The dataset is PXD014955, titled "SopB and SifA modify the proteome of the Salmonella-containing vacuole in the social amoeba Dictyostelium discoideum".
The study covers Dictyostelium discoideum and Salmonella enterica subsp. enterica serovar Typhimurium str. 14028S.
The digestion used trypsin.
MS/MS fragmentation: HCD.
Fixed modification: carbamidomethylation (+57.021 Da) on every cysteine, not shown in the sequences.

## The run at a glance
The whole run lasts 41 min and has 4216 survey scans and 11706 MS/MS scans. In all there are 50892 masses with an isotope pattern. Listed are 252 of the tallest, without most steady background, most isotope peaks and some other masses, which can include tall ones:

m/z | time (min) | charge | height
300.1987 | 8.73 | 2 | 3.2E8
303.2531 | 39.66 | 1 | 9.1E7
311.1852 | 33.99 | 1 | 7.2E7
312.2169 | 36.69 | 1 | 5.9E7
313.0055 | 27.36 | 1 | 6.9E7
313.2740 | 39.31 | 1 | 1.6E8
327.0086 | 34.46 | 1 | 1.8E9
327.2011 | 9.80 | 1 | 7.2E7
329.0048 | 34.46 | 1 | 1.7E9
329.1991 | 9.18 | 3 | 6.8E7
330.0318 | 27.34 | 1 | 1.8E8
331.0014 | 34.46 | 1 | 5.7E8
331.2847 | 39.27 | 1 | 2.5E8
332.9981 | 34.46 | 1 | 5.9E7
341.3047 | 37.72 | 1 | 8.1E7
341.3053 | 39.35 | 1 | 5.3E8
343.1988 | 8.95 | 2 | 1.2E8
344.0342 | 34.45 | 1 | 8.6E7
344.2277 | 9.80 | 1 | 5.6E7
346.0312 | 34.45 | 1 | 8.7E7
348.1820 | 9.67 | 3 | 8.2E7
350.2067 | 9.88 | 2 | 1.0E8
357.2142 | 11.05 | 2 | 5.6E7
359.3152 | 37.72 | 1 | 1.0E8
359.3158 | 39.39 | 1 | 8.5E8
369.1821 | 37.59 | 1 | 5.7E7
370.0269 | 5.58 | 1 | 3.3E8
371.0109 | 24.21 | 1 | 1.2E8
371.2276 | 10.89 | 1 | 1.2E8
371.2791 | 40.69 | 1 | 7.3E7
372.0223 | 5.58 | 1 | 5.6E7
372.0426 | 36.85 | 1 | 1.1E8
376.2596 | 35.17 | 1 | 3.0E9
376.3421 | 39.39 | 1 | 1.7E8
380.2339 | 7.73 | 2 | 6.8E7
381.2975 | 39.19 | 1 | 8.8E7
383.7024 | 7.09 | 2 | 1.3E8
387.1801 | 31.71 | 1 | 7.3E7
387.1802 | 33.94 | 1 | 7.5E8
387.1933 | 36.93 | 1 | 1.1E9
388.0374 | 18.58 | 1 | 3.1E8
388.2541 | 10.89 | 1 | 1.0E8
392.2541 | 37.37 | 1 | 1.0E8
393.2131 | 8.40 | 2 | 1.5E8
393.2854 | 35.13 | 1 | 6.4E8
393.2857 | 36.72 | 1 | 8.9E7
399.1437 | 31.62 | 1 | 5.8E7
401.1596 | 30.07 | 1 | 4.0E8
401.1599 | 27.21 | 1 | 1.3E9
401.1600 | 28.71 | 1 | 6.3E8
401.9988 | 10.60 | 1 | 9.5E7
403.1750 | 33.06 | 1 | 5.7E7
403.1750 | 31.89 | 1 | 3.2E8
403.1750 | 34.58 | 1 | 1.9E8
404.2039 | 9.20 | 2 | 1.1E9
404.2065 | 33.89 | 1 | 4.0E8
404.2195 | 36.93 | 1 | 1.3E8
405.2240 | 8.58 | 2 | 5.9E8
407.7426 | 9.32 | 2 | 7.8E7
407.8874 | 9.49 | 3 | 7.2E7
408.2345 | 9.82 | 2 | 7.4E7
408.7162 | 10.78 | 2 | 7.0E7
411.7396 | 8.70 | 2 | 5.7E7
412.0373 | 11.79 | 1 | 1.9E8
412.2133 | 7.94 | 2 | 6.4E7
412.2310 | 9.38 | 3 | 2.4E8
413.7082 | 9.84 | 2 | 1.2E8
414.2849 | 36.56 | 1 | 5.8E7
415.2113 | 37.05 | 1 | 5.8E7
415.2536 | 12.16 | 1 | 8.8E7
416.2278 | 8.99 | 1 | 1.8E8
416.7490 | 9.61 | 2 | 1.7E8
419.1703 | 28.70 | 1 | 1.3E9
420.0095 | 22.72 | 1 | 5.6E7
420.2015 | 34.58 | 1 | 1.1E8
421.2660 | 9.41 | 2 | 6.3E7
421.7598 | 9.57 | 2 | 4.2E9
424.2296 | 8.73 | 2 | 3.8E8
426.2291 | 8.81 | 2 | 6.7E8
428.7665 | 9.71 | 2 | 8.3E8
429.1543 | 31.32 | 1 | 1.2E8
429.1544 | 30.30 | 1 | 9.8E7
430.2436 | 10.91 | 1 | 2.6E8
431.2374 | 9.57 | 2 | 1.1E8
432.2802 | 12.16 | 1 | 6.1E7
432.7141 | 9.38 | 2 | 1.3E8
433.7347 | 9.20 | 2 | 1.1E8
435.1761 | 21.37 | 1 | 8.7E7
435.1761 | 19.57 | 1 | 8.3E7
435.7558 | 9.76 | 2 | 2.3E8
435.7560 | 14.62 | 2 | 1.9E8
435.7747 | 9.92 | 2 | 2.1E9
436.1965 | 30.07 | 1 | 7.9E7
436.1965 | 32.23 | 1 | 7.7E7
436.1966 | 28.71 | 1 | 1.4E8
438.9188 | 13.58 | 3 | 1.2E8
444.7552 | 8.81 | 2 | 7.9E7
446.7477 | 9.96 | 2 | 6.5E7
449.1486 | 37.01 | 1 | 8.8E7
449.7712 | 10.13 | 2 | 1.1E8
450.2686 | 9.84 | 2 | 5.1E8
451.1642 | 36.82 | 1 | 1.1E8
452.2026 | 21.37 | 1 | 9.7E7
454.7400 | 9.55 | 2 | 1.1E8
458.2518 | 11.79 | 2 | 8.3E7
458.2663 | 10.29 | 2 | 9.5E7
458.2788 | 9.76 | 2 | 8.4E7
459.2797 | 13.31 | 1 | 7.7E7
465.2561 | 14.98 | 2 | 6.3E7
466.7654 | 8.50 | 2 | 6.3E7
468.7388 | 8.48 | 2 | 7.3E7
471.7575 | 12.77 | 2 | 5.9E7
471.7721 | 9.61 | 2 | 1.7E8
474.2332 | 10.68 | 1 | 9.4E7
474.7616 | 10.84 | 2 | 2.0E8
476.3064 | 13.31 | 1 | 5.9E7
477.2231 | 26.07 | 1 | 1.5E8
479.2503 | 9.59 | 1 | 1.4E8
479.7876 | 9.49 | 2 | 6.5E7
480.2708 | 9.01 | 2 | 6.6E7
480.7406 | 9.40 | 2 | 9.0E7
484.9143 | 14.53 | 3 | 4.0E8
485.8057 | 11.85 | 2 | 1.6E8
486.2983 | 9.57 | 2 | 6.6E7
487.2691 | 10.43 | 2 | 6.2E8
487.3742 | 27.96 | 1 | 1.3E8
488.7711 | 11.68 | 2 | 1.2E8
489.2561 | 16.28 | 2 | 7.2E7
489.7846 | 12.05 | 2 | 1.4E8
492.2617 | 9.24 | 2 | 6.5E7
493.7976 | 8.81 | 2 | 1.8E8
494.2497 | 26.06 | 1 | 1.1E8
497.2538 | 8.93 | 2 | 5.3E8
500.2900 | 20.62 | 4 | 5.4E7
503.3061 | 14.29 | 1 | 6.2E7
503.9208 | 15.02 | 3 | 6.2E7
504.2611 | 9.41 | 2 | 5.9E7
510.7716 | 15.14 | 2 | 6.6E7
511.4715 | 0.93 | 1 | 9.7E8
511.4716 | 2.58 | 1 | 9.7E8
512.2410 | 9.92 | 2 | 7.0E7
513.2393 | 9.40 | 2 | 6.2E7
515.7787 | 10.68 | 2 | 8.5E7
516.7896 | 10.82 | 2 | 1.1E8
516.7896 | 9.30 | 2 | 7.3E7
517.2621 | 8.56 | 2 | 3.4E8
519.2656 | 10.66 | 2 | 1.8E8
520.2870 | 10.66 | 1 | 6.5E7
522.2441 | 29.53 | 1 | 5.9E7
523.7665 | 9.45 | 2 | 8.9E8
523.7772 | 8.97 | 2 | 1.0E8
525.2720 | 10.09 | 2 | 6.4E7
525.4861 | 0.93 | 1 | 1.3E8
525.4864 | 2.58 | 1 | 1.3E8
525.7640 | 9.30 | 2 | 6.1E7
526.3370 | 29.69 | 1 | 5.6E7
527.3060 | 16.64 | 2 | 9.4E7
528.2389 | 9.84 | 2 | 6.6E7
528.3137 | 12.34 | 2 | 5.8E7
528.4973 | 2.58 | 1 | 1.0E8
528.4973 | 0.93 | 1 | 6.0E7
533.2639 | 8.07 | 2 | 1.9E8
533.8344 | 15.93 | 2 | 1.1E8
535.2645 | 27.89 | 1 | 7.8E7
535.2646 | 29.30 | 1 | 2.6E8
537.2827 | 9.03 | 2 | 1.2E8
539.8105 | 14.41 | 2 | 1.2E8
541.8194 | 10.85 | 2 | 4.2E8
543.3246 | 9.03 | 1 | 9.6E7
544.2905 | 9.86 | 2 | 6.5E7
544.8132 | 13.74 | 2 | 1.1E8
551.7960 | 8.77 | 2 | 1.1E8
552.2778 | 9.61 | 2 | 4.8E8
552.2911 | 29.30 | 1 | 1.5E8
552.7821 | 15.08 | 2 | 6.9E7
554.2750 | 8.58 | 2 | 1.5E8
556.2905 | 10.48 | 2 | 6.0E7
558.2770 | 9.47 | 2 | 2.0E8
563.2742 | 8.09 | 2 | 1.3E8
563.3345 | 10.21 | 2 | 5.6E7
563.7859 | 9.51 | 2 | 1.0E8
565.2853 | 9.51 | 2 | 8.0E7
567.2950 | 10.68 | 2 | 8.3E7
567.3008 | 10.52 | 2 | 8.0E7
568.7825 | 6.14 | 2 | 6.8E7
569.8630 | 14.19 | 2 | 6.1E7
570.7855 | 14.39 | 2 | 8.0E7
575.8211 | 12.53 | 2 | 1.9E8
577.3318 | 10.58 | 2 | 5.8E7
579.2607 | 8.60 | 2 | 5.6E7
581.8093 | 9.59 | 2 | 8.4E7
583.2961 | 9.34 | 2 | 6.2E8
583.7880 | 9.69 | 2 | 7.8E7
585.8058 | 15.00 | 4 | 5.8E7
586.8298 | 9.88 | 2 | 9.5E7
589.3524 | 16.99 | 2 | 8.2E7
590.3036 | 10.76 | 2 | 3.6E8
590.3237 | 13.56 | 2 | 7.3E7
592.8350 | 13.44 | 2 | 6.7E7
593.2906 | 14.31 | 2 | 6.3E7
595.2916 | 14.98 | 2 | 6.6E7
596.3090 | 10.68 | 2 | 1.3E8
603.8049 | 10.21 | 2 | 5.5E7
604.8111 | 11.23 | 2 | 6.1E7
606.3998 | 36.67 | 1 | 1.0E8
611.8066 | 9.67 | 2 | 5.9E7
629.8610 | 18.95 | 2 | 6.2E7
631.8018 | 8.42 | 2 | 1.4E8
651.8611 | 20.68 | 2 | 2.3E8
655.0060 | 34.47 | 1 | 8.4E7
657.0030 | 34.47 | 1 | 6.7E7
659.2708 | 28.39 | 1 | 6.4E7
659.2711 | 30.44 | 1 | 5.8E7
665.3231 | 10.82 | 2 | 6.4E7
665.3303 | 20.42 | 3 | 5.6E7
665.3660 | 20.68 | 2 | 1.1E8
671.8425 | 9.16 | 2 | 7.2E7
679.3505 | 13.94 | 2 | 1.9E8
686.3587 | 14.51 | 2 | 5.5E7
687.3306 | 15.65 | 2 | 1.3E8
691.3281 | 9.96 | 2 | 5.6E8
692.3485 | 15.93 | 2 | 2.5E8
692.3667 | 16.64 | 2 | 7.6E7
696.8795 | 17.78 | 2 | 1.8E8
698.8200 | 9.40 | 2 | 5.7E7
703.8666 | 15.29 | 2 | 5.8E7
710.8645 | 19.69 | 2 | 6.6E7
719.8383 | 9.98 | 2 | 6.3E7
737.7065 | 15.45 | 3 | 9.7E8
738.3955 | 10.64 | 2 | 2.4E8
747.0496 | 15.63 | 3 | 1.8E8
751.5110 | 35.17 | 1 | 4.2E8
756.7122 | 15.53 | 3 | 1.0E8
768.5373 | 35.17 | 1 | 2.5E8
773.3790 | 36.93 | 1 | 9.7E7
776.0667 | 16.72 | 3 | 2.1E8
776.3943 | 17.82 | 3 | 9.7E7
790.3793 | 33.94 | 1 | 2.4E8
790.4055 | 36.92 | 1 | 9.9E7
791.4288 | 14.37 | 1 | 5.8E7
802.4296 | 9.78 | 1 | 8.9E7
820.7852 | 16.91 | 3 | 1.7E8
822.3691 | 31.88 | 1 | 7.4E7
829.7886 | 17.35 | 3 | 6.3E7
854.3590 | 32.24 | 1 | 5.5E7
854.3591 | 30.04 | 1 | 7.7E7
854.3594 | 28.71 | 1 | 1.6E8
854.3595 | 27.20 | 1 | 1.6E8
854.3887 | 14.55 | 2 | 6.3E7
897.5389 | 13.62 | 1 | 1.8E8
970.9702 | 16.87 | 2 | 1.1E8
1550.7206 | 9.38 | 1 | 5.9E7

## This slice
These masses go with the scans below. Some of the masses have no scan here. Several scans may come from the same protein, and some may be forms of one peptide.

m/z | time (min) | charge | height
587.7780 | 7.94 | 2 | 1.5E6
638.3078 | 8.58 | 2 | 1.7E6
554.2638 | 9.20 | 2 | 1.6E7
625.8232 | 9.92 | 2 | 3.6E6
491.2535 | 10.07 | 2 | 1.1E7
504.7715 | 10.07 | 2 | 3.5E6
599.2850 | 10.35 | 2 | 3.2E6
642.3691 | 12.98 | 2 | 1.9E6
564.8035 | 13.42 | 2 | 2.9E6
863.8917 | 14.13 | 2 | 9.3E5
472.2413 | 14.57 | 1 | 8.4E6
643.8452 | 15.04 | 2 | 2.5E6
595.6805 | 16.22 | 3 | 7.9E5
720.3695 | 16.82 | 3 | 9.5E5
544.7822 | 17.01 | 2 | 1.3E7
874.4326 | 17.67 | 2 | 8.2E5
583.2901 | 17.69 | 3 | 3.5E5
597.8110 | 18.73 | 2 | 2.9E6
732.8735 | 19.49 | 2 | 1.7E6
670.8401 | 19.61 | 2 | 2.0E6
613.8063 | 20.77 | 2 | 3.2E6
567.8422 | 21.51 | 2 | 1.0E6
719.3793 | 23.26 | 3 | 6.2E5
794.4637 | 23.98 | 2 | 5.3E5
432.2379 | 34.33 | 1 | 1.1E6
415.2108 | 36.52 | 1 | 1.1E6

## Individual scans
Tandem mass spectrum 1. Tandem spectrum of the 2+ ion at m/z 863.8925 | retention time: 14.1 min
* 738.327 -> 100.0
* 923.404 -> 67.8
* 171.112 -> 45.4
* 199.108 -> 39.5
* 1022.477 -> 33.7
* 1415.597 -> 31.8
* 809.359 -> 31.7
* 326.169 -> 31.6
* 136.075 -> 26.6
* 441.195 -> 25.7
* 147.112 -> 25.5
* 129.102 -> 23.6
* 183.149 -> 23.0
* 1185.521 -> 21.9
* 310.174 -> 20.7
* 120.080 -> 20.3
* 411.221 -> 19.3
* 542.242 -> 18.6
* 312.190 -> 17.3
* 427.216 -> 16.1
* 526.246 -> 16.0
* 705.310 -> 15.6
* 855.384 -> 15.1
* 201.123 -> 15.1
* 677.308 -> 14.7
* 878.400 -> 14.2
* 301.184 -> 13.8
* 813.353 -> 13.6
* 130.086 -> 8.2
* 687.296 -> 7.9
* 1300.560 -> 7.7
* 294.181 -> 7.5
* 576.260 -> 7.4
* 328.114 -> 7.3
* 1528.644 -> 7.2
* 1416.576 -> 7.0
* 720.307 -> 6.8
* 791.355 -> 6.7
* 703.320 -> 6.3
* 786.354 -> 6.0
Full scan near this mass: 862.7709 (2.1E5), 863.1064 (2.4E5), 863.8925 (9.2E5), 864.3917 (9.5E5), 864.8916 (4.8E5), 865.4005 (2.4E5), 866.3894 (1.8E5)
Peptide call: TPLDDYVNAPDDTYK
Conf.: firm
Source protein: Autocrine proliferation repressor protein A (aprA, Q5XM24)
Fragment ions: 129.10 [y1-H2O], 130.09 [y1-NH3], 136.08 [imm. Y], 147.11 [y1], 171.11 [a2], 199.11 [b2], 294.18 [b3-H2O], 310.17 [y2], 312.19 [b3], 326.17 [int PLD], 328.11 [int PDD], 411.22 [y3], 427.22 [b4], 441.20 [int PLDD], 526.25 [y4], 542.24 [b5], 677.31 [a6], 687.30 [b6-H2O], 703.32 [int PLDDYV], 705.31 [b6], 720.31 [y6-H2O], 738.33 [y6], 786.35 [b7-H2O], 791.36 [y7-H2O], 809.36 [y7], 813.35 [y14 2+], 855.38 [p-NH3 2+], 923.40 [y8], 1022.48 [y9], 1185.52 [y10], 1300.56 [y11], 1415.60 [y12]

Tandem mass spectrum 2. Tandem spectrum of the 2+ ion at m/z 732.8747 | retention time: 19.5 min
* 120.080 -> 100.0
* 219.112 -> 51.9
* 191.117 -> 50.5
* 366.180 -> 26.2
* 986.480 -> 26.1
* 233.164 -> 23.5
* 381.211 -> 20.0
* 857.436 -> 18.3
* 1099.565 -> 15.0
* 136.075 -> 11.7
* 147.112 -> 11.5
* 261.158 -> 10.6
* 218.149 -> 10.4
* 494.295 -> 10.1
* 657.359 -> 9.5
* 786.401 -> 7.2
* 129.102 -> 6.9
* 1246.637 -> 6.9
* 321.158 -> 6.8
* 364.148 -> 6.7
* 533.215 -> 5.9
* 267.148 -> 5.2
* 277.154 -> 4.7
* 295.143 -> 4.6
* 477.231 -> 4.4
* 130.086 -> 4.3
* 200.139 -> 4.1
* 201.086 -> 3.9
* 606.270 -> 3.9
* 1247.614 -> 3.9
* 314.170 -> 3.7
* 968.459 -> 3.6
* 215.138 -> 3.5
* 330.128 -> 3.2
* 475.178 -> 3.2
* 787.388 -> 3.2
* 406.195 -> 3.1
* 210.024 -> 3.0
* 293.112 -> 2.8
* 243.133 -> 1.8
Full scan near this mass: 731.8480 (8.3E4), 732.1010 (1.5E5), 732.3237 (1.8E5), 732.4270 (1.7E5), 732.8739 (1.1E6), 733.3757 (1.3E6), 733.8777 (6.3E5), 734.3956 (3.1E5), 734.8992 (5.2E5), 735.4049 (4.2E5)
Peptide call: AFFLEAEYLYAK
Conf.: firm
Source protein: Autocrine proliferation repressor protein A (aprA, Q5XM24)
Fragment ions: 120.08 [imm. F], 129.10 [y1-H2O], 130.09 [y1-NH3], 136.08 [imm. Y], 147.11 [y1], 191.12 [a2], 200.14 [y2-H2O], 201.09 [int EA], 215.14 [int LE-CO], 218.15 [y2], 219.11 [b2], 233.16 [int FL-CO], 243.13 [int LE], 261.16 [int FL], 267.15 [int FF-CO], 277.15 [int YL], 293.11 [int EY], 295.14 [int FF], 314.17 [int LEA], 330.13 [int EAE], 364.15 [int AEY], 366.18 [b3], 381.21 [y3], 406.20 [int EYL], 477.23 [int AEYL], 494.30 [y4], 657.36 [y5], 786.40 [y6], 857.44 [y7], 986.48 [y8], 1099.57 [y9], 1246.64 [y10]

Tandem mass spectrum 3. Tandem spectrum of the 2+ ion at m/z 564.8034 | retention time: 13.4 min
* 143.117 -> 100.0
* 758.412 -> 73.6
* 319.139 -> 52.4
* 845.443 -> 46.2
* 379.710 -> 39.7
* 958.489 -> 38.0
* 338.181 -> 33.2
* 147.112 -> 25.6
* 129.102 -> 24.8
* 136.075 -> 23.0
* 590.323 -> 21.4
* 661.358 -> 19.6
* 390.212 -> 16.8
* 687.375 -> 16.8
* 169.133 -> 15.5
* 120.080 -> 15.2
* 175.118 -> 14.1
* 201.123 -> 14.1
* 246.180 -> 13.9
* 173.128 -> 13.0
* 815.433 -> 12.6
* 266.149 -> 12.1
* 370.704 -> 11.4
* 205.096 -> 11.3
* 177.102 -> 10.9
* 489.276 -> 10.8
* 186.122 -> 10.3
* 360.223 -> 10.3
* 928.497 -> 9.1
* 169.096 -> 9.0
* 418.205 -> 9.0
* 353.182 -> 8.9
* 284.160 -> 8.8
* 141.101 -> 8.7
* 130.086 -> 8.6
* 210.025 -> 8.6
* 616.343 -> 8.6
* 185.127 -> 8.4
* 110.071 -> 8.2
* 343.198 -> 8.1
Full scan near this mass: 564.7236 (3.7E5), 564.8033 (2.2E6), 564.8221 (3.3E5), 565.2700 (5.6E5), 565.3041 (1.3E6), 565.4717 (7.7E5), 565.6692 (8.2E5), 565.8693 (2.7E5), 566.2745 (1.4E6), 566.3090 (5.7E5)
Peptide call: ALGEPAINTSR
Conf.: good
Source protein: Uncharacterized protein (NCTC8258_04355, A0A379WCW8, Salmonella enterica)
Fragment ions: 175.12 [y1], 185.13 [b2], 353.18 [b4-H2O], 370.70 [y7-H2O 2+], 379.71 [y7 2+], 590.32 [y5], 661.36 [y6], 758.41 [y7]

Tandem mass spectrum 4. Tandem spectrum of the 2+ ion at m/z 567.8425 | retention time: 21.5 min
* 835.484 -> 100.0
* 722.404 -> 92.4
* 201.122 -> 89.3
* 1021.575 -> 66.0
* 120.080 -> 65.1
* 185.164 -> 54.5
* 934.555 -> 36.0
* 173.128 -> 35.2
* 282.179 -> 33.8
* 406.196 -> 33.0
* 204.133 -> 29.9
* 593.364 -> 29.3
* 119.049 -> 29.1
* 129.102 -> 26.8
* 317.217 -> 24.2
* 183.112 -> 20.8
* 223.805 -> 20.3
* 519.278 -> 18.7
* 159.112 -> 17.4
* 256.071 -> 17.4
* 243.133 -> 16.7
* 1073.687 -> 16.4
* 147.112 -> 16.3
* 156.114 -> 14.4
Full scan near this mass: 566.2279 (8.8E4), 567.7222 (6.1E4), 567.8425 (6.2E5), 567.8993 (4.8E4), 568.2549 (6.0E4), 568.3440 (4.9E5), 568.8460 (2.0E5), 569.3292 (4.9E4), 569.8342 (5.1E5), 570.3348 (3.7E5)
Peptide call: ISVIEYLLGK
Conf.: firm
Source protein: Ankyrin repeat-containing protein (DDB_G0291059, Q54FA7)
Fragment ions: 129.10 [y1-H2O], 147.11 [y1], 173.13 [a2], 183.11 [b2-H2O], 201.12 [b2], 204.13 [y2], 243.13 [int IE], 282.18 [b3-H2O], 317.22 [y3], 406.20 [int IEY], 519.28 [int IEYL], 593.36 [y5], 722.40 [y6], 835.48 [y7], 934.56 [y8]

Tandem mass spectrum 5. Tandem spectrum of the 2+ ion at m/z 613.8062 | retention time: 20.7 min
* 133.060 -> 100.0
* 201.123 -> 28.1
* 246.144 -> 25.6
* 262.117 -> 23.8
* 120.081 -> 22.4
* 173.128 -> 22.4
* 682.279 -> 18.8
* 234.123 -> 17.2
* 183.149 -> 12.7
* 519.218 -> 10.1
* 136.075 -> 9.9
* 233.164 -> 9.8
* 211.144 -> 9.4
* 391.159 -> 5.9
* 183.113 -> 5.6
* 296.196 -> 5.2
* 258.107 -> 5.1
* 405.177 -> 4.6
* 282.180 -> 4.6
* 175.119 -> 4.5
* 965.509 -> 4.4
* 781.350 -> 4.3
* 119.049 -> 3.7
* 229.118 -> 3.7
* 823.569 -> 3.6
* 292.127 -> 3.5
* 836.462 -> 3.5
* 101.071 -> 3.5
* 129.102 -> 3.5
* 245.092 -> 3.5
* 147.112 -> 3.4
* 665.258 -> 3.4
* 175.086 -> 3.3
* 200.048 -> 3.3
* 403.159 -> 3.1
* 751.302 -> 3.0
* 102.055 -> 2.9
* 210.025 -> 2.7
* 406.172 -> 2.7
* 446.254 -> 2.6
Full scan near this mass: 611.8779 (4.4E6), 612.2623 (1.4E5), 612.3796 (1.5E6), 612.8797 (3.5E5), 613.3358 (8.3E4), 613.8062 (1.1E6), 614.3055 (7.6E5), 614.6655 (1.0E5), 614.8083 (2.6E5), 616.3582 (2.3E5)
Peptide call: NFEQYVLSLN
Conf.: firm
Source protein: Peptidase S8 and S53 domain-containing protein (V4-7, Q54TD0)
Fragment ions: 101.07 [imm. Q], 102.06 [imm. E], 120.08 [imm. F], 133.06 [y1], 136.08 [imm. Y], 173.13 [int LS-CO], 183.11 [int LS-H2O], 201.12 [int LS], 229.12 [y2-NH3], 234.12 [a2], 245.09 [b2-NH3], 246.14 [y2], 258.11 [int EQ], 262.12 [b2], 292.13 [int QY], 391.16 [b3], 405.18 [int FEQ], 446.25 [y4], 519.22 [b4], 665.26 [b5-NH3], 682.28 [b5], 781.35 [b6], 836.46 [y7]

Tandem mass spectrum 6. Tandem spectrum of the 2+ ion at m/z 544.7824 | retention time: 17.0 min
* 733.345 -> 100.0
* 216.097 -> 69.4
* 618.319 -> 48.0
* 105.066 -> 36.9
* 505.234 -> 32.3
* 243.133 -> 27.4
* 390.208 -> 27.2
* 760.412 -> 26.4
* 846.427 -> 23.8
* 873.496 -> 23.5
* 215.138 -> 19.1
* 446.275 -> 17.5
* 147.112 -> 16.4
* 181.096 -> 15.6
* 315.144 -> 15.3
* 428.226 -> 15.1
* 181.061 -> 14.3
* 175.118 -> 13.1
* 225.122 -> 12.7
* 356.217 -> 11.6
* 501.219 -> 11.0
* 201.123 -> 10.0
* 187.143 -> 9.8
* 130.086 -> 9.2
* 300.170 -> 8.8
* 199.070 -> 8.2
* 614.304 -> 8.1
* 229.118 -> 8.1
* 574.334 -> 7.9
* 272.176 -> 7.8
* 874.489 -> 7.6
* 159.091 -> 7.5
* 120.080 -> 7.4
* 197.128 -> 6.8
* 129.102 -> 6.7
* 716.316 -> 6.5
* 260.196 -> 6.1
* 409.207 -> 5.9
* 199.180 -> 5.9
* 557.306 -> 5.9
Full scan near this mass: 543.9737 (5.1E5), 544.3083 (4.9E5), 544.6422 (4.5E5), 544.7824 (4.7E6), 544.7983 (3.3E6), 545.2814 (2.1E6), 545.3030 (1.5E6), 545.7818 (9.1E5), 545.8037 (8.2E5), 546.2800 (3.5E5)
Peptide call: unknown

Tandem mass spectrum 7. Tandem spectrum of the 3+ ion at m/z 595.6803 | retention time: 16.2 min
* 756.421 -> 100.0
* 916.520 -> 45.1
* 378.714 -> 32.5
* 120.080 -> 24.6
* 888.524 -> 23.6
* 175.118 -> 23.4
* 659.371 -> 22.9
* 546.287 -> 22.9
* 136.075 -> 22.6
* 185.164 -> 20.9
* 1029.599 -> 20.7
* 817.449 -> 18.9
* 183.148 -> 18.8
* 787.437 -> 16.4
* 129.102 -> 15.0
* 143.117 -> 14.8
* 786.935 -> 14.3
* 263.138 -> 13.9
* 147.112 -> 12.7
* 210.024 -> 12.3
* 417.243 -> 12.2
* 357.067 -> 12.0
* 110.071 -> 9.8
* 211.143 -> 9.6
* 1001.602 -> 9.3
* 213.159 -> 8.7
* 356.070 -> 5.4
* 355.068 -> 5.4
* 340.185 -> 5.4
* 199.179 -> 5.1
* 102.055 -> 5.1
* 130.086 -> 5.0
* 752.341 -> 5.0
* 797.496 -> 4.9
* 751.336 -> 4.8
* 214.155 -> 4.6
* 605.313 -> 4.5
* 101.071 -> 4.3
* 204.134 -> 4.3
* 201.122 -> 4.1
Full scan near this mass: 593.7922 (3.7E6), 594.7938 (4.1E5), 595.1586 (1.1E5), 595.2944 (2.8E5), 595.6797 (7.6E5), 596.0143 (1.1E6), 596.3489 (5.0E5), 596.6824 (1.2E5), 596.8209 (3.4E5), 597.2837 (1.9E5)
Peptide call: LVYRPTSVLPLELER
Conf.: firm
Source protein: FERM domain-containing protein B (frmB, Q55E74)
Fragment ions: 102.06 [imm. E], 136.08 [imm. Y], 175.12 [y1], 183.15 [int LP-CO], 185.16 [a2], 211.14 [int LP], 213.16 [b2], 263.14 [int VY], 340.19 [int PLE], 378.71 [y6 2+], 417.24 [y3], 546.29 [y4], 659.37 [y5], 756.42 [y6], 786.94 [y13 2+], 787.44 [y13 2+ 13C], 817.45 [b7], 888.52 [a8], 916.52 [b8], 1029.60 [b9]

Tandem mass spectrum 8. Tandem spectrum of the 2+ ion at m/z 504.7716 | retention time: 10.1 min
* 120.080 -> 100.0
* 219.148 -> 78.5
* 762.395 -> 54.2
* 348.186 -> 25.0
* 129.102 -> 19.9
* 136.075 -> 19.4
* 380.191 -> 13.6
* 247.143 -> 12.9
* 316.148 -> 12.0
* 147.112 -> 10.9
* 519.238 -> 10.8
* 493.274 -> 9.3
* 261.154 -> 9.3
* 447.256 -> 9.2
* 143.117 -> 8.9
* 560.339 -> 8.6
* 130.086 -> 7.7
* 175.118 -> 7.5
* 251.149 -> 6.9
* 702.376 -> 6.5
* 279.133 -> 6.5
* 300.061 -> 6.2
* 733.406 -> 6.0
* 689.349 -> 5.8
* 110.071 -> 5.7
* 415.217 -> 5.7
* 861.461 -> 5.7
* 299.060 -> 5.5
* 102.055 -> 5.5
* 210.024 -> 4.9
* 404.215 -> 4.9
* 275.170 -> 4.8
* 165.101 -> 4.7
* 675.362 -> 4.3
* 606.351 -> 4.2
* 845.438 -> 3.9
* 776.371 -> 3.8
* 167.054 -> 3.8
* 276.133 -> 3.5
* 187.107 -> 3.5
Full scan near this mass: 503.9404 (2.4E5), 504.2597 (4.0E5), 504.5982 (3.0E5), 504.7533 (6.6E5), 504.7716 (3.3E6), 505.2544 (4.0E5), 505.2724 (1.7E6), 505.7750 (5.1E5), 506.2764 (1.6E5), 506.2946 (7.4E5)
Peptide call: FVSDLVSNK
Conf.: firm
Source protein: 26S proteasome non-ATPase regulatory subunit 12 (psmD12, Q54UJ0)
Fragment ions: 120.08 [imm. F], 129.10 [y1-H2O], 130.09 [y1-NH3], 147.11 [y1], 187.11 [int VS], 219.15 [a2], 247.14 [b2], 261.15 [y2], 316.15 [int SDL], 348.19 [y3], 415.22 [int VSDL], 447.26 [y4], 560.34 [y5], 675.36 [y6], 762.40 [y7], 861.46 [y8]
Probably mixed in: IHELIQSGIDEGAK [z=3] - 251.15 [b2], 275.17 [y3], 380.19 [b3], 493.27 [b4], 519.24 [y5], 776.37 [y8]

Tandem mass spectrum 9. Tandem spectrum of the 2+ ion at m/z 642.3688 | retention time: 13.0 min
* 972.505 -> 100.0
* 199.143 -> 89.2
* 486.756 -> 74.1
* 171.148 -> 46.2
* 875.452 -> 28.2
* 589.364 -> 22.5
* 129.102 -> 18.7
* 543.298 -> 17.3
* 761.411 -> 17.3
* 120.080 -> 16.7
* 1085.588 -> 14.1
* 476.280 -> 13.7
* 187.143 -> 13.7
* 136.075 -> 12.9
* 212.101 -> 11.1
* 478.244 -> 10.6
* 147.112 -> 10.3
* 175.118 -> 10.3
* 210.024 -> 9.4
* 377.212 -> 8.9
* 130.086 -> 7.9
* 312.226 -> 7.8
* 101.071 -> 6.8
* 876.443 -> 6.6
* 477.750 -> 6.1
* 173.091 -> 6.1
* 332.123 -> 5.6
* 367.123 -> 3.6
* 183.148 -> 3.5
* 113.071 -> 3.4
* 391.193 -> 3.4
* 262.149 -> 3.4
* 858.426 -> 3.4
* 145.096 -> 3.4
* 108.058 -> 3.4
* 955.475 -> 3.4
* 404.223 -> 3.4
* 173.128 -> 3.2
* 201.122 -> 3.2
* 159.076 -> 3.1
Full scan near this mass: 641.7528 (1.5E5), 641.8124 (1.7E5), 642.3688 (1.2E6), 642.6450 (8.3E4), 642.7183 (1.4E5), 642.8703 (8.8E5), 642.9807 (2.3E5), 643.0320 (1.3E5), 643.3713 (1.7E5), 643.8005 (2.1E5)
Peptide call: VVLPNGDIVTTR
Conf.: firm
Source protein: D-lactate dehydrogenase (cytochrome) (DDB_G0270806, Q55BQ4)
Fragment ions: 171.15 [a2], 173.13 [int VT-CO], 175.12 [y1], 199.14 [b2], 201.12 [int VT], 212.10 [int PN], 312.23 [b3], 377.21 [y3], 476.28 [y4], 477.75 [y9-H2O 2+], 478.24 [y9-NH3 2+], 486.76 [y9 2+], 543.30 [y10 2+], 589.36 [y5], 761.41 [y7], 858.43 [y8-NH3], 875.45 [y8], 955.48 [y9-NH3], 972.51 [y9], 1085.59 [y10]

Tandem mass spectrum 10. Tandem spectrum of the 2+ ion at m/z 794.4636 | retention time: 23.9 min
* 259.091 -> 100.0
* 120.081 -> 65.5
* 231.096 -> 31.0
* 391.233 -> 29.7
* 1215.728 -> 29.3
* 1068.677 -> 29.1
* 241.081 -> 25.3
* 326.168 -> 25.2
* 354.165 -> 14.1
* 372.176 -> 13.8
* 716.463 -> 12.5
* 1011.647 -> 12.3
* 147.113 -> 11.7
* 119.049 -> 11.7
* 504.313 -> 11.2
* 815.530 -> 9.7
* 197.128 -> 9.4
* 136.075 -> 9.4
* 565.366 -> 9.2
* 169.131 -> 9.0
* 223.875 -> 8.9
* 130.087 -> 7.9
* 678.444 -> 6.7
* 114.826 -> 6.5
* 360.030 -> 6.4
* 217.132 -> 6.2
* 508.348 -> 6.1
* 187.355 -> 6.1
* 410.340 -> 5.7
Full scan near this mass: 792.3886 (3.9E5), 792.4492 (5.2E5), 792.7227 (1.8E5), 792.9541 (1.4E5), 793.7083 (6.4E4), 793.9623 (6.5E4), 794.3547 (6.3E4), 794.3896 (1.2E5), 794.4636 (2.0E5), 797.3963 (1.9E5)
Peptide call: EEIFGPVVVILPFK isolated at M+1
Conf.: firm
Source protein: Aldehyde dehydrogenase (hydA, Q54FY3)
Fragment ions: 120.08 [imm. F], 130.09 [y1-NH3], 147.11 [y1], 169.13 [int PV-CO], 197.13 [int PV], 231.10 [a2], 241.08 [b2-H2O], 259.09 [b2], 354.17 [b3-H2O], 372.18 [b3], 391.23 [y3], 504.31 [y4], 508.35 [int PVVVI], 716.46 [y6], 815.53 [y7], 1011.65 [y9], 1068.68 [y10], 1215.73 [y11]

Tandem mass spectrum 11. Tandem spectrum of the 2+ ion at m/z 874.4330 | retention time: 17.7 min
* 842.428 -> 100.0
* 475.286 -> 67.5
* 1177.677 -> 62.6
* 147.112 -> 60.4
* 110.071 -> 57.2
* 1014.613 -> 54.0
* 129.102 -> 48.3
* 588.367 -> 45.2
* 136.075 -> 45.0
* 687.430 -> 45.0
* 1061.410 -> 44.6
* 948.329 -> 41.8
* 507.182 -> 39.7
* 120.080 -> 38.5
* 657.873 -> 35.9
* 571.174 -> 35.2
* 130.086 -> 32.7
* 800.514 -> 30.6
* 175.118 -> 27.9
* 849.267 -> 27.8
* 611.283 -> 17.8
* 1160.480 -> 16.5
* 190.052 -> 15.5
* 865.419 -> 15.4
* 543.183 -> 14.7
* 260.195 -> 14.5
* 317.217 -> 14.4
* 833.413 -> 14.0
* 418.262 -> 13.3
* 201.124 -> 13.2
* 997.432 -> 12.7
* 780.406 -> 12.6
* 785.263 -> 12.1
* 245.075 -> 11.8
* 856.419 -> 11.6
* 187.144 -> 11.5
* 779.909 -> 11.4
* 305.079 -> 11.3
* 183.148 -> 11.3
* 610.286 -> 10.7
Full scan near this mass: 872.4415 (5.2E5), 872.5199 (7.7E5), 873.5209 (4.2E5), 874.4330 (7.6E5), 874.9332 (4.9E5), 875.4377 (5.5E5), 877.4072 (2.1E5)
Peptide call: [Acetyl]-M[Oxidation]DEHYDVIVLGTGLK
Conf.: firm
Source protein: Rab GDP dissociation inhibitor (DDB_G0268034, Q55FM7)
Fragment ions: 110.07 [imm. H], 129.10 [y1-H2O], 130.09 [y1-NH3], 136.08 [imm. Y], 147.11 [y1], 190.05 [b1], 245.08 [int DE], 260.20 [y2], 305.08 [b2], 317.22 [y3], 418.26 [y4], 475.29 [y5], 507.18 [b4-CH4SO], 543.18 [a4], 571.17 [b4], 588.37 [y6], 657.87 [y12 2+], 687.43 [y7], 779.91 [y14 2+], 780.41 [y14 2+ 13C], 785.26 [b6-CH4SO], 800.51 [y8], 842.43 [p-CH4SO 2+], 849.27 [b6], 865.42 [p-H2O 2+], 948.33 [b7], 1014.61 [y10], 1061.41 [b8], 1160.48 [b9], 1177.68 [y11]

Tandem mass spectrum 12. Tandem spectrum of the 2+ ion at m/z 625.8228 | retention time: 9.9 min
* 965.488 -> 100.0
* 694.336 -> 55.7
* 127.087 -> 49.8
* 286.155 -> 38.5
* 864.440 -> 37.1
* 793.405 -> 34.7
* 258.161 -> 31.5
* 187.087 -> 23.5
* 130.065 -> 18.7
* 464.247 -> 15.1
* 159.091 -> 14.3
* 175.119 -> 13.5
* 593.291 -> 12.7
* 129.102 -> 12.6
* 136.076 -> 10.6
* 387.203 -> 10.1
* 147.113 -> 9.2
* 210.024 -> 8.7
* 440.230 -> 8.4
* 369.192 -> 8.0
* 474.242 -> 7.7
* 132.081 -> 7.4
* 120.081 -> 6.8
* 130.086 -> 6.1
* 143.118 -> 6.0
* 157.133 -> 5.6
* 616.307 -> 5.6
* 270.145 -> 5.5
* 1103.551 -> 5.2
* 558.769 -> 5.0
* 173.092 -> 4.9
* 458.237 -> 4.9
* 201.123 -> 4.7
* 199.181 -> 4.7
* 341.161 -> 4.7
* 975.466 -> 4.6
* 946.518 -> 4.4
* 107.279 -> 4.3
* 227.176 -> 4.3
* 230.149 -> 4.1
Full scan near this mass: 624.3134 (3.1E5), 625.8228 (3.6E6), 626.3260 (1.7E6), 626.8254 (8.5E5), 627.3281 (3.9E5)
Peptide call: VWTAVTESTTR
Conf.: firm
Source protein: Autocrine proliferation repressor protein A (aprA, Q5XM24)
Fragment ions: 159.09 [imm. W], 173.09 [int TA], 175.12 [y1], 201.12 [int VT], 258.16 [a2], 286.16 [b2], 369.19 [b3-H2O], 387.20 [b3], 440.23 [b4-H2O], 458.24 [b4], 464.25 [y4], 474.24 [y9-H2O 2+], 593.29 [y5], 694.34 [y6], 793.41 [y7], 864.44 [y8], 965.49 [y9]

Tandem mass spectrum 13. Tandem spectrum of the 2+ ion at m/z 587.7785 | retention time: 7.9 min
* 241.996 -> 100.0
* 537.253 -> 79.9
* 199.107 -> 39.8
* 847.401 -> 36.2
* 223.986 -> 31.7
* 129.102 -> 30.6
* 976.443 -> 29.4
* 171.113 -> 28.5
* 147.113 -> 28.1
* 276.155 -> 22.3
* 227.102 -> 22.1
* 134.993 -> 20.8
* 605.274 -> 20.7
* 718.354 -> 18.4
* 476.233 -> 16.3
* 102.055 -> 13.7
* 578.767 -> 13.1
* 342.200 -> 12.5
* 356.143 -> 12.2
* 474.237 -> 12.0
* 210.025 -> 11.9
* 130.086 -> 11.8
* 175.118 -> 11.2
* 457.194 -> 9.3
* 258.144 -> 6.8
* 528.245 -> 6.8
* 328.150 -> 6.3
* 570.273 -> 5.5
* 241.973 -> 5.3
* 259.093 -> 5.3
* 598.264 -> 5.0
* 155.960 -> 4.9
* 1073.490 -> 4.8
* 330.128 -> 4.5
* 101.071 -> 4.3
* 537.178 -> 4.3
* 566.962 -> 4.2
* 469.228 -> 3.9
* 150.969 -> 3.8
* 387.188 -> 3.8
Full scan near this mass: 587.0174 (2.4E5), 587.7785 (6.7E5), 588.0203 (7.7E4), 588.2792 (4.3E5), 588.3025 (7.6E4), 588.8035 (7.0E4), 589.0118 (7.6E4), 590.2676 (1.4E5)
Peptide call: TPEEIEAEEK
Conf.: firm
Source protein: Ankyrin repeat-containing protein (DDB_G0291059, Q54FA7)
Fragment ions: 102.06 [imm. E], 129.10 [y1-H2O], 130.09 [y1-NH3], 147.11 [y1], 171.11 [a2], 199.11 [b2], 227.10 [int PE], 258.14 [y2-H2O], 259.09 [int EE], 276.16 [y2], 328.15 [b3], 330.13 [int EAE], 356.14 [int PEE], 387.19 [y3-H2O], 457.19 [b4], 469.23 [int PEEI], 476.23 [y4], 528.25 [y9-H2O 2+], 537.25 [y9 2+], 570.27 [b5], 578.77 [p-H2O 2+], 605.27 [y5], 718.35 [y6], 847.40 [y7], 976.44 [y8], 1073.49 [y9]

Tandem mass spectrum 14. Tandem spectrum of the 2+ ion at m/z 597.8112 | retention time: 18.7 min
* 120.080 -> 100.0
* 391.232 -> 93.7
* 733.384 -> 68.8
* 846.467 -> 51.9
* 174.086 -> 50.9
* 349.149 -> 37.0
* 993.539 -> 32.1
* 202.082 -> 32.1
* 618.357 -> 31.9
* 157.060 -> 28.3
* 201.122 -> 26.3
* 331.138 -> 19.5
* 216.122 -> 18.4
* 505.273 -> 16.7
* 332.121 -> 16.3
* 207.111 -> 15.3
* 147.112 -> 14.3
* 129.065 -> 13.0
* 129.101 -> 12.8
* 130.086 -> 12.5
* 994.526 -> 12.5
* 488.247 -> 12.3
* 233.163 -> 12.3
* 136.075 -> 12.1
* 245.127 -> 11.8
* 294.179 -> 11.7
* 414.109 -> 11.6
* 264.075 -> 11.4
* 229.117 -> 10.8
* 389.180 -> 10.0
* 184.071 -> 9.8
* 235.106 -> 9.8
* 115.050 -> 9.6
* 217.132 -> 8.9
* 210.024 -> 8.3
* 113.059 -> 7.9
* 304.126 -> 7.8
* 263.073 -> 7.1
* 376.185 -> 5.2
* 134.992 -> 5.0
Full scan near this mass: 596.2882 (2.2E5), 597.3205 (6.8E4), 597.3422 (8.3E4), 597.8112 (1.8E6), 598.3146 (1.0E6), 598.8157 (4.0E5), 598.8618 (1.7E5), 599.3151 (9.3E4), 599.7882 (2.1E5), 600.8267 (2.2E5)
Peptide call: NSFIDLNPFK
Conf.: firm
Source protein: Uncharacterized protein (DDB_G0285749, Q54N29)
Fragment ions: 120.08 [imm. F], 129.10 [y1-H2O], 130.09 [y1-NH3], 147.11 [y1], 174.09 [a2], 184.07 [b2-H2O], 201.12 [int ID-CO], 202.08 [b2], 207.11 [int SF-CO], 217.13 [int PF-CO], 229.12 [int ID], 235.11 [int SF], 245.13 [int PF], 294.18 [y2], 331.14 [b3-H2O], 332.12 [b3-NH3], 349.15 [b3], 376.19 [int FID], 391.23 [y3], 488.25 [y4-NH3], 505.27 [y4], 618.36 [y5], 733.38 [y6], 846.47 [y7], 993.54 [y8]

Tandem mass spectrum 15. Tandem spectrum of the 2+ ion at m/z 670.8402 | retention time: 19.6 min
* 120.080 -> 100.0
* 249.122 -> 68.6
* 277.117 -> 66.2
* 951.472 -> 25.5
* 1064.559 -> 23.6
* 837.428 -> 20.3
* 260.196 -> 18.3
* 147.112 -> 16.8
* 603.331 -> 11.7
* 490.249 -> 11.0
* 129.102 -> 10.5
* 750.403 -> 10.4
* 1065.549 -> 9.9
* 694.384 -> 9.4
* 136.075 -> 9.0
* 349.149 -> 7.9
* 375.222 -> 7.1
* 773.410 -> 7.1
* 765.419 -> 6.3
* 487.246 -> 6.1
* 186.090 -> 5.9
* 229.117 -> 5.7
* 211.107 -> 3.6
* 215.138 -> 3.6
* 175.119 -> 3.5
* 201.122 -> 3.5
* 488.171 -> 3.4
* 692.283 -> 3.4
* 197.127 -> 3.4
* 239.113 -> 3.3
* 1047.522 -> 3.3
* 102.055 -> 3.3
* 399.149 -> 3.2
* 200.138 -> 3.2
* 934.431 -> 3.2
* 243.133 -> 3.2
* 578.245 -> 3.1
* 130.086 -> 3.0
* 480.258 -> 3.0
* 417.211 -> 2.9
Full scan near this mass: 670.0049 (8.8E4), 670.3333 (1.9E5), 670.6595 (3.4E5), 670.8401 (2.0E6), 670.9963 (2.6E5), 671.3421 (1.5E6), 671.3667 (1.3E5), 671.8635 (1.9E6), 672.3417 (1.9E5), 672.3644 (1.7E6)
Peptide call: FEINSFIDDIK
Conf.: firm
Source protein: Uncharacterized protein (DDB_G0285749, Q54N29)
Fragment ions: 102.06 [imm. E], 120.08 [imm. F], 129.10 [y1-H2O], 130.09 [y1-NH3], 147.11 [y1], 201.12 [int ID-CO], 215.14 [int EI-CO], 229.12 [int ID], 243.13 [int EI], 249.12 [a2], 260.20 [y2], 277.12 [b2], 349.15 [int NSF], 375.22 [y3], 490.25 [y4], 603.33 [y5], 750.40 [y6], 837.43 [y7], 951.47 [y8], 1047.52 [y9-NH3], 1064.56 [y9]

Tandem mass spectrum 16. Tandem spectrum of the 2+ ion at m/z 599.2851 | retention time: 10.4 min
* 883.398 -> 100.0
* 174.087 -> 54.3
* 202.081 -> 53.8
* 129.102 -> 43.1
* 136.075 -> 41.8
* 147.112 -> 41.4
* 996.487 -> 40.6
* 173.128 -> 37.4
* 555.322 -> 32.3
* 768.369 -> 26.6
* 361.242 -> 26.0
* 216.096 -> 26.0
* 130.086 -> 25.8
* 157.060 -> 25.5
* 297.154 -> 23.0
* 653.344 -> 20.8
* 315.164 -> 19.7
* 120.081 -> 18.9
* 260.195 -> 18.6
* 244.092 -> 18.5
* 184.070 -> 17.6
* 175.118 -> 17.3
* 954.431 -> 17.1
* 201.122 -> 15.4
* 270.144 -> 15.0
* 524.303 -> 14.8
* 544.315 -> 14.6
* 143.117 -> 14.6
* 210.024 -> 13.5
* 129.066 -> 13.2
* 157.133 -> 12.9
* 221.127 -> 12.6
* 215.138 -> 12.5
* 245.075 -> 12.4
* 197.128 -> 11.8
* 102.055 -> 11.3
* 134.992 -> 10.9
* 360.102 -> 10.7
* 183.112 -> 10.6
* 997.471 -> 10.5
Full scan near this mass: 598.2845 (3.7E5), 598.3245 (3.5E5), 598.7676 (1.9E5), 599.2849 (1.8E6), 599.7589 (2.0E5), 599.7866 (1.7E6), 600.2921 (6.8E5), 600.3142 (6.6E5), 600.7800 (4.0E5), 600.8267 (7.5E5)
Peptide call: NSIDDEYTLK
Conf.: firm
Source protein: Autocrine proliferation repressor protein A (aprA, Q5XM24)
Fragment ions: 102.06 [imm. E], 129.10 [y1-H2O], 130.09 [y1-NH3], 136.08 [imm. Y], 147.11 [y1], 173.13 [int SI-CO], 174.09 [a2], 183.11 [int SI-H2O], 184.07 [b2-H2O], 197.13 [int TL-H2O], 201.12 [int SI], 202.08 [b2], 215.14 [int TL], 245.08 [int DE], 260.20 [y2], 297.15 [b3-H2O], 315.16 [b3], 360.10 [int DDE], 361.24 [y3], 524.30 [y4], 653.34 [y5], 768.37 [y6], 883.40 [y7], 996.49 [y8]

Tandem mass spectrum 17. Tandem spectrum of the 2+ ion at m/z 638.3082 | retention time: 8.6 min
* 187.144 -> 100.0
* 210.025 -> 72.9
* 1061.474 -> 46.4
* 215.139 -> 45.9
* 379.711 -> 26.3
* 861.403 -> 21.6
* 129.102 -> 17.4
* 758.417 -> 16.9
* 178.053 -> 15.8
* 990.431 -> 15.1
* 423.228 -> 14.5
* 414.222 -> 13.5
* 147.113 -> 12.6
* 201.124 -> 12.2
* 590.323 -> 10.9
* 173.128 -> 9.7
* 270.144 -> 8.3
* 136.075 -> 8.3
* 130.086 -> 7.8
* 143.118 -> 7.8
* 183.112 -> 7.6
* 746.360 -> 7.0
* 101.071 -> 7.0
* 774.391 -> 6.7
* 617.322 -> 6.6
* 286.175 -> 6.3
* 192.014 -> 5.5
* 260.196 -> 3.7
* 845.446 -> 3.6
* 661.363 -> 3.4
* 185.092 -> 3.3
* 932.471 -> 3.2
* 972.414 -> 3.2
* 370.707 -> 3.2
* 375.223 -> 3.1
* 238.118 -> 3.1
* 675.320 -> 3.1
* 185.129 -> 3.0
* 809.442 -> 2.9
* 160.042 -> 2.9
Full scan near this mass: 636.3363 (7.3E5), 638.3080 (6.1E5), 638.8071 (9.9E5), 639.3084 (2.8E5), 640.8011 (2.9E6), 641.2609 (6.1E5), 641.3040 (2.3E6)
Peptide call: TLAEDENQDLK
Conf.: firm
Source protein: 26S proteasome non-ATPase regulatory subunit 12 (psmD12, Q54UJ0)
Fragment ions: 101.07 [imm. Q], 129.10 [y1-H2O], 130.09 [y1-NH3], 147.11 [y1], 185.13 [int LA], 187.14 [a2], 215.14 [b2], 260.20 [y2], 286.18 [b3], 375.22 [y3], 617.32 [y5], 746.36 [y6], 861.40 [y7], 972.41 [y8-H2O], 990.43 [y8], 1061.47 [y9]

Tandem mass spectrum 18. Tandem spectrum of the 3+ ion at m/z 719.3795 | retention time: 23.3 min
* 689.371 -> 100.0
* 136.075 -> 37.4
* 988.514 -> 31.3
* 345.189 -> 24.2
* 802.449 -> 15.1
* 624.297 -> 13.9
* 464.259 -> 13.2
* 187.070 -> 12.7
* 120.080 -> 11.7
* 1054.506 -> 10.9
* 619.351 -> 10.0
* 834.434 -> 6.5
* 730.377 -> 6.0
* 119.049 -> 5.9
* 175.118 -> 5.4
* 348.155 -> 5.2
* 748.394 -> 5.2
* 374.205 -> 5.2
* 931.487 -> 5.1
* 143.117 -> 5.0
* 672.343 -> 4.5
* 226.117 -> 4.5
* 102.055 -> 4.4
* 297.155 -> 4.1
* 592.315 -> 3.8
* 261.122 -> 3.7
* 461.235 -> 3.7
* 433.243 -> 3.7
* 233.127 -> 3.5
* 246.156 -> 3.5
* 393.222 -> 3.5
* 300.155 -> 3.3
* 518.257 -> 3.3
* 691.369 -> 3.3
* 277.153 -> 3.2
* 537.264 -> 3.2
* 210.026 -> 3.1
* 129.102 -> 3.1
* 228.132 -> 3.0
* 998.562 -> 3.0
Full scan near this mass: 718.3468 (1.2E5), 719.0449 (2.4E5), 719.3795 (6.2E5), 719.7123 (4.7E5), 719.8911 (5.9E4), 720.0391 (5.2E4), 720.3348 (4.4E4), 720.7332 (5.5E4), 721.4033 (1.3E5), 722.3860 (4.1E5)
Peptide call: SPYIYPLYGLGELPQAFAR isolated at M+1
Conf.: firm
Source protein: Rab GDP dissociation inhibitor (DDB_G0268034, Q55FM7)
Fragment ions: 102.06 [imm. E], 120.08 [imm. F], 136.08 [imm. Y], 175.12 [y1], 187.07 [int GE], 226.12 [int PQ], 228.13 [int GLG], 233.13 [int PY-CO], 246.16 [y2], 261.12 [int PY], 277.15 [int YI], 297.16 [int PQA], 300.16 [int LGE], 345.19 [y6 2+], 348.16 [b3], 374.21 [int PYI], 393.22 [y3], 433.24 [a4], 461.24 [b4], 464.26 [y4], 537.26 [int PYIY], 592.32 [y5], 624.30 [b5], 672.34 [y6-NH3], 689.37 [y6], 802.45 [y7], 834.43 [b7], 931.49 [y8], 988.51 [y9], 1054.51 [b9]

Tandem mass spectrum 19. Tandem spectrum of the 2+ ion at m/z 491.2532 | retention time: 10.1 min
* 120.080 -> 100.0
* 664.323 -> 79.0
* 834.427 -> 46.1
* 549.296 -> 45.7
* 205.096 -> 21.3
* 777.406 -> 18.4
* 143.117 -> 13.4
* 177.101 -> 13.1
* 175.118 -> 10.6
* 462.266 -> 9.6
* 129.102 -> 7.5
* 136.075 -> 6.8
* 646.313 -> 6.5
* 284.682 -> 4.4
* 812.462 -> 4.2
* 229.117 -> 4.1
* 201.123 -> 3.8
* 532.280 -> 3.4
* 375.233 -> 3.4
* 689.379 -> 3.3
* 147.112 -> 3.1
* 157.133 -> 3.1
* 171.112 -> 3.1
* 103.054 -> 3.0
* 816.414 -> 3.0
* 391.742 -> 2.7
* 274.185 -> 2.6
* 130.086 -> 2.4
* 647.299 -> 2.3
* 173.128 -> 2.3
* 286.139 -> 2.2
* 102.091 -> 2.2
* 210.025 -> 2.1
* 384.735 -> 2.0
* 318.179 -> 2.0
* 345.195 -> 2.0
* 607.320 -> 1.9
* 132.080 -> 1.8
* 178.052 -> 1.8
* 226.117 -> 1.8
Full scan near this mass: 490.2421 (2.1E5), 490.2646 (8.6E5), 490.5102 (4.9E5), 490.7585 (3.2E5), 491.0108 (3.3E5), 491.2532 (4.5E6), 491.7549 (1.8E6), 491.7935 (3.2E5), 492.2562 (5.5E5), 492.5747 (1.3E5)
Peptide call: FGIDSSTVR
Conf.: firm
Source protein: Peptidase S8 and S53 domain-containing protein (V4-7, Q54TD0)
Fragment ions: 120.08 [imm. F], 143.12 [int GI-CO], 171.11 [int GI], 173.13 [int TV-CO], 175.12 [y1], 177.10 [a2], 201.12 [int TV], 205.10 [b2], 229.12 [int ID], 274.19 [y2], 286.14 [int GID], 318.18 [b3], 375.23 [y3], 462.27 [y4], 549.30 [y5], 646.31 [y6-H2O], 647.30 [y6-NH3], 664.32 [y6], 777.41 [y7], 816.41 [y8-H2O], 834.43 [y8]

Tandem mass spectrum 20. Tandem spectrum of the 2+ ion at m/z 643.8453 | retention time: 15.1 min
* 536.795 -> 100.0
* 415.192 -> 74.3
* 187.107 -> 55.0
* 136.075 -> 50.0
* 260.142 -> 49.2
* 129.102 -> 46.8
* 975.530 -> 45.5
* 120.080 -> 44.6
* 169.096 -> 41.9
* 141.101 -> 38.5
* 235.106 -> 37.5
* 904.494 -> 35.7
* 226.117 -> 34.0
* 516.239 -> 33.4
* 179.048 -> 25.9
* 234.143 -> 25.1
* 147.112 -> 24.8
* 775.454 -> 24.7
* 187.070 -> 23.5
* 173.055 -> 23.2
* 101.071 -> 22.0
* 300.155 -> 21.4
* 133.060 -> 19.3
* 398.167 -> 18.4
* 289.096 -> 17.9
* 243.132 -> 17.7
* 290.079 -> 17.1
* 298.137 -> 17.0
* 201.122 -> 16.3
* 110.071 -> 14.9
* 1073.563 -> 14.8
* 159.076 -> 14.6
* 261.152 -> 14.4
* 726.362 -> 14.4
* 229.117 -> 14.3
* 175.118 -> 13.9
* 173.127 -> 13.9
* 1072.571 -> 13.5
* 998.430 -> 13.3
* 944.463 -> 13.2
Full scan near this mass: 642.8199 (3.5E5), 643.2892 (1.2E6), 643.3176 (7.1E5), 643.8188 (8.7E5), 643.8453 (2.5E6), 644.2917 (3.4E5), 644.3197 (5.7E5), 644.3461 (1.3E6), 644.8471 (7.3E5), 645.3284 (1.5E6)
Peptide call: DVPAESIDLISK
Conf.: firm
Source protein: Glycogen synthase kinase-3 (gskA, P51136)
Fragment ions: 129.10 [y1-H2O], 147.11 [y1], 187.11 [a2], 234.14 [y2], 298.14 [int PAE], 536.80 [y10 2+], 775.45 [y7], 904.49 [y8], 975.53 [y9]

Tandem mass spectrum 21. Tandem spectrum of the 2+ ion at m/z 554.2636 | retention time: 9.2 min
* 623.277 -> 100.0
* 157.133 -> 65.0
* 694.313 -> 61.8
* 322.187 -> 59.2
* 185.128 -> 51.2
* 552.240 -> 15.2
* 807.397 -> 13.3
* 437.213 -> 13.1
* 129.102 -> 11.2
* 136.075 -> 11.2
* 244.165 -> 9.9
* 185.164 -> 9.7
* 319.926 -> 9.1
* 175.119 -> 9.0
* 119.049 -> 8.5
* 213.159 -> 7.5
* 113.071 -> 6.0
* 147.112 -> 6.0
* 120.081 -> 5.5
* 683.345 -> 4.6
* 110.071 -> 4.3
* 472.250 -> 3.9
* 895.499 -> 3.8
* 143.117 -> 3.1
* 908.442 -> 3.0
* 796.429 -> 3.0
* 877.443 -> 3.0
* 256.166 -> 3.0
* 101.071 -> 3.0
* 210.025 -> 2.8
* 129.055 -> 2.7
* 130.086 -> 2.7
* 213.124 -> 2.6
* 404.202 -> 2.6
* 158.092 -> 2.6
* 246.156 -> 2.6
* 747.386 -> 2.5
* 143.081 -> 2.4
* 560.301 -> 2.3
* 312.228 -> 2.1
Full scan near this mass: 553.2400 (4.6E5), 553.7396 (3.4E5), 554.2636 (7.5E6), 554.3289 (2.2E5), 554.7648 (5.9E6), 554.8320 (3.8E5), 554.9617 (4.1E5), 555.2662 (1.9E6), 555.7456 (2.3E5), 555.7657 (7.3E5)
Peptide call: no reliable match

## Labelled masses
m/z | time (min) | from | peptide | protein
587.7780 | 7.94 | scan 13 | TPEEIEAEEK | Ankyrin repeat-containing protein (Q54FA7)
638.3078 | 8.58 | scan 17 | TLAEDENQDLK | psmD12
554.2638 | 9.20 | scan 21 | no label | -
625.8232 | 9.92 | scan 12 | VWTAVTESTTR | aprA
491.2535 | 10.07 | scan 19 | FGIDSSTVR | V4-7
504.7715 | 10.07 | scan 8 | FVSDLVSNK | psmD12
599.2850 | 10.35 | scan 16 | NSIDDEYTLK | aprA
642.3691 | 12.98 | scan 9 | VVLPNGDIVTTR | D-lactate dehydrogenase (cytochrome) (Q55BQ4)
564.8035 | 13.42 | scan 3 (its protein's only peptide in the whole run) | ALGEPAINTSR | Uncharacterized protein (A0A379WCW8) (rests on one peptide)
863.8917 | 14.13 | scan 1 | TPLDDYVNAPDDTYK | aprA
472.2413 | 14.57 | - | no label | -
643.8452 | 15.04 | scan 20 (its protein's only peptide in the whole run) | DVPAESIDLISK | gskA (rests on one peptide)
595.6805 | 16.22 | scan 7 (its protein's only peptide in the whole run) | LVYRPTSVLPLELER | frmB (rests on one peptide)
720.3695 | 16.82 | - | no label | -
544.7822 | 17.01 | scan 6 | no label | -
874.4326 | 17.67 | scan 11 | [Acetyl]-M[Oxidation]DEHYDVIVLGTGLK | Rab GDP dissociation inhibitor (Q55FM7)
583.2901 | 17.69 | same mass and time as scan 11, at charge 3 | [Acetyl]-M[Oxidation]DEHYDVIVLGTGLK | Rab GDP dissociation inhibitor (Q55FM7)
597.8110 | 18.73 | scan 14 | NSFIDLNPFK | Uncharacterized protein (Q54N29)
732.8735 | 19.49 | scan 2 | AFFLEAEYLYAK | aprA
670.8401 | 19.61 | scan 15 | FEINSFIDDIK | Uncharacterized protein (Q54N29)
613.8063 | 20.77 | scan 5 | NFEQYVLSLN | V4-7
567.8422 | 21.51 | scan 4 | ISVIEYLLGK | Ankyrin repeat-containing protein (Q54FA7)
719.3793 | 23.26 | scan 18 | SPYIYPLYGLGELPQAFAR isolated at M+1 | Rab GDP dissociation inhibitor (Q55FM7)
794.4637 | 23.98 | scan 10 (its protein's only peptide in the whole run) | EEIFGPVVVILPFK isolated at M+1 | hydA (rests on one peptide)
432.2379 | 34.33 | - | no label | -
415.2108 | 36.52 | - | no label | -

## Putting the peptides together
- Scans 1, 2, 12 and 16: 4 peptides of Autocrine proliferation repressor protein A (aprA, Q5XM24). These scans cover residues 19-33, 379-389 and 435-456 of its 494 residues.
- Scans 4 and 13: 2 peptides of Ankyrin repeat-containing protein (DDB_G0291059, Q54FA7). These scans cover residues 103-112 and 256-265 of its 384 residues.
- Scans 5 and 19: 2 peptides of Peptidase S8 and S53 domain-containing protein (V4-7, Q54TD0). These scans cover residues 247-255 and 693-702 of its 702 residues.
- Scans 8 and 17: 2 peptides of 26S proteasome non-ATPase regulatory subunit 12 (psmD12, Q54UJ0). These scans cover residues 214-224 and 383-391 of its 447 residues.
- Scans 11 and 18: 2 peptides of Rab GDP dissociation inhibitor (DDB_G0268034, Q55FM7). These scans cover residues 1-15 and 222-240 of its 454 residues.
- Scans 14 and 15: 2 peptides of Uncharacterized protein (DDB_G0285749, Q54N29). These scans cover residues 165-174 and 361-371 of its 468 residues.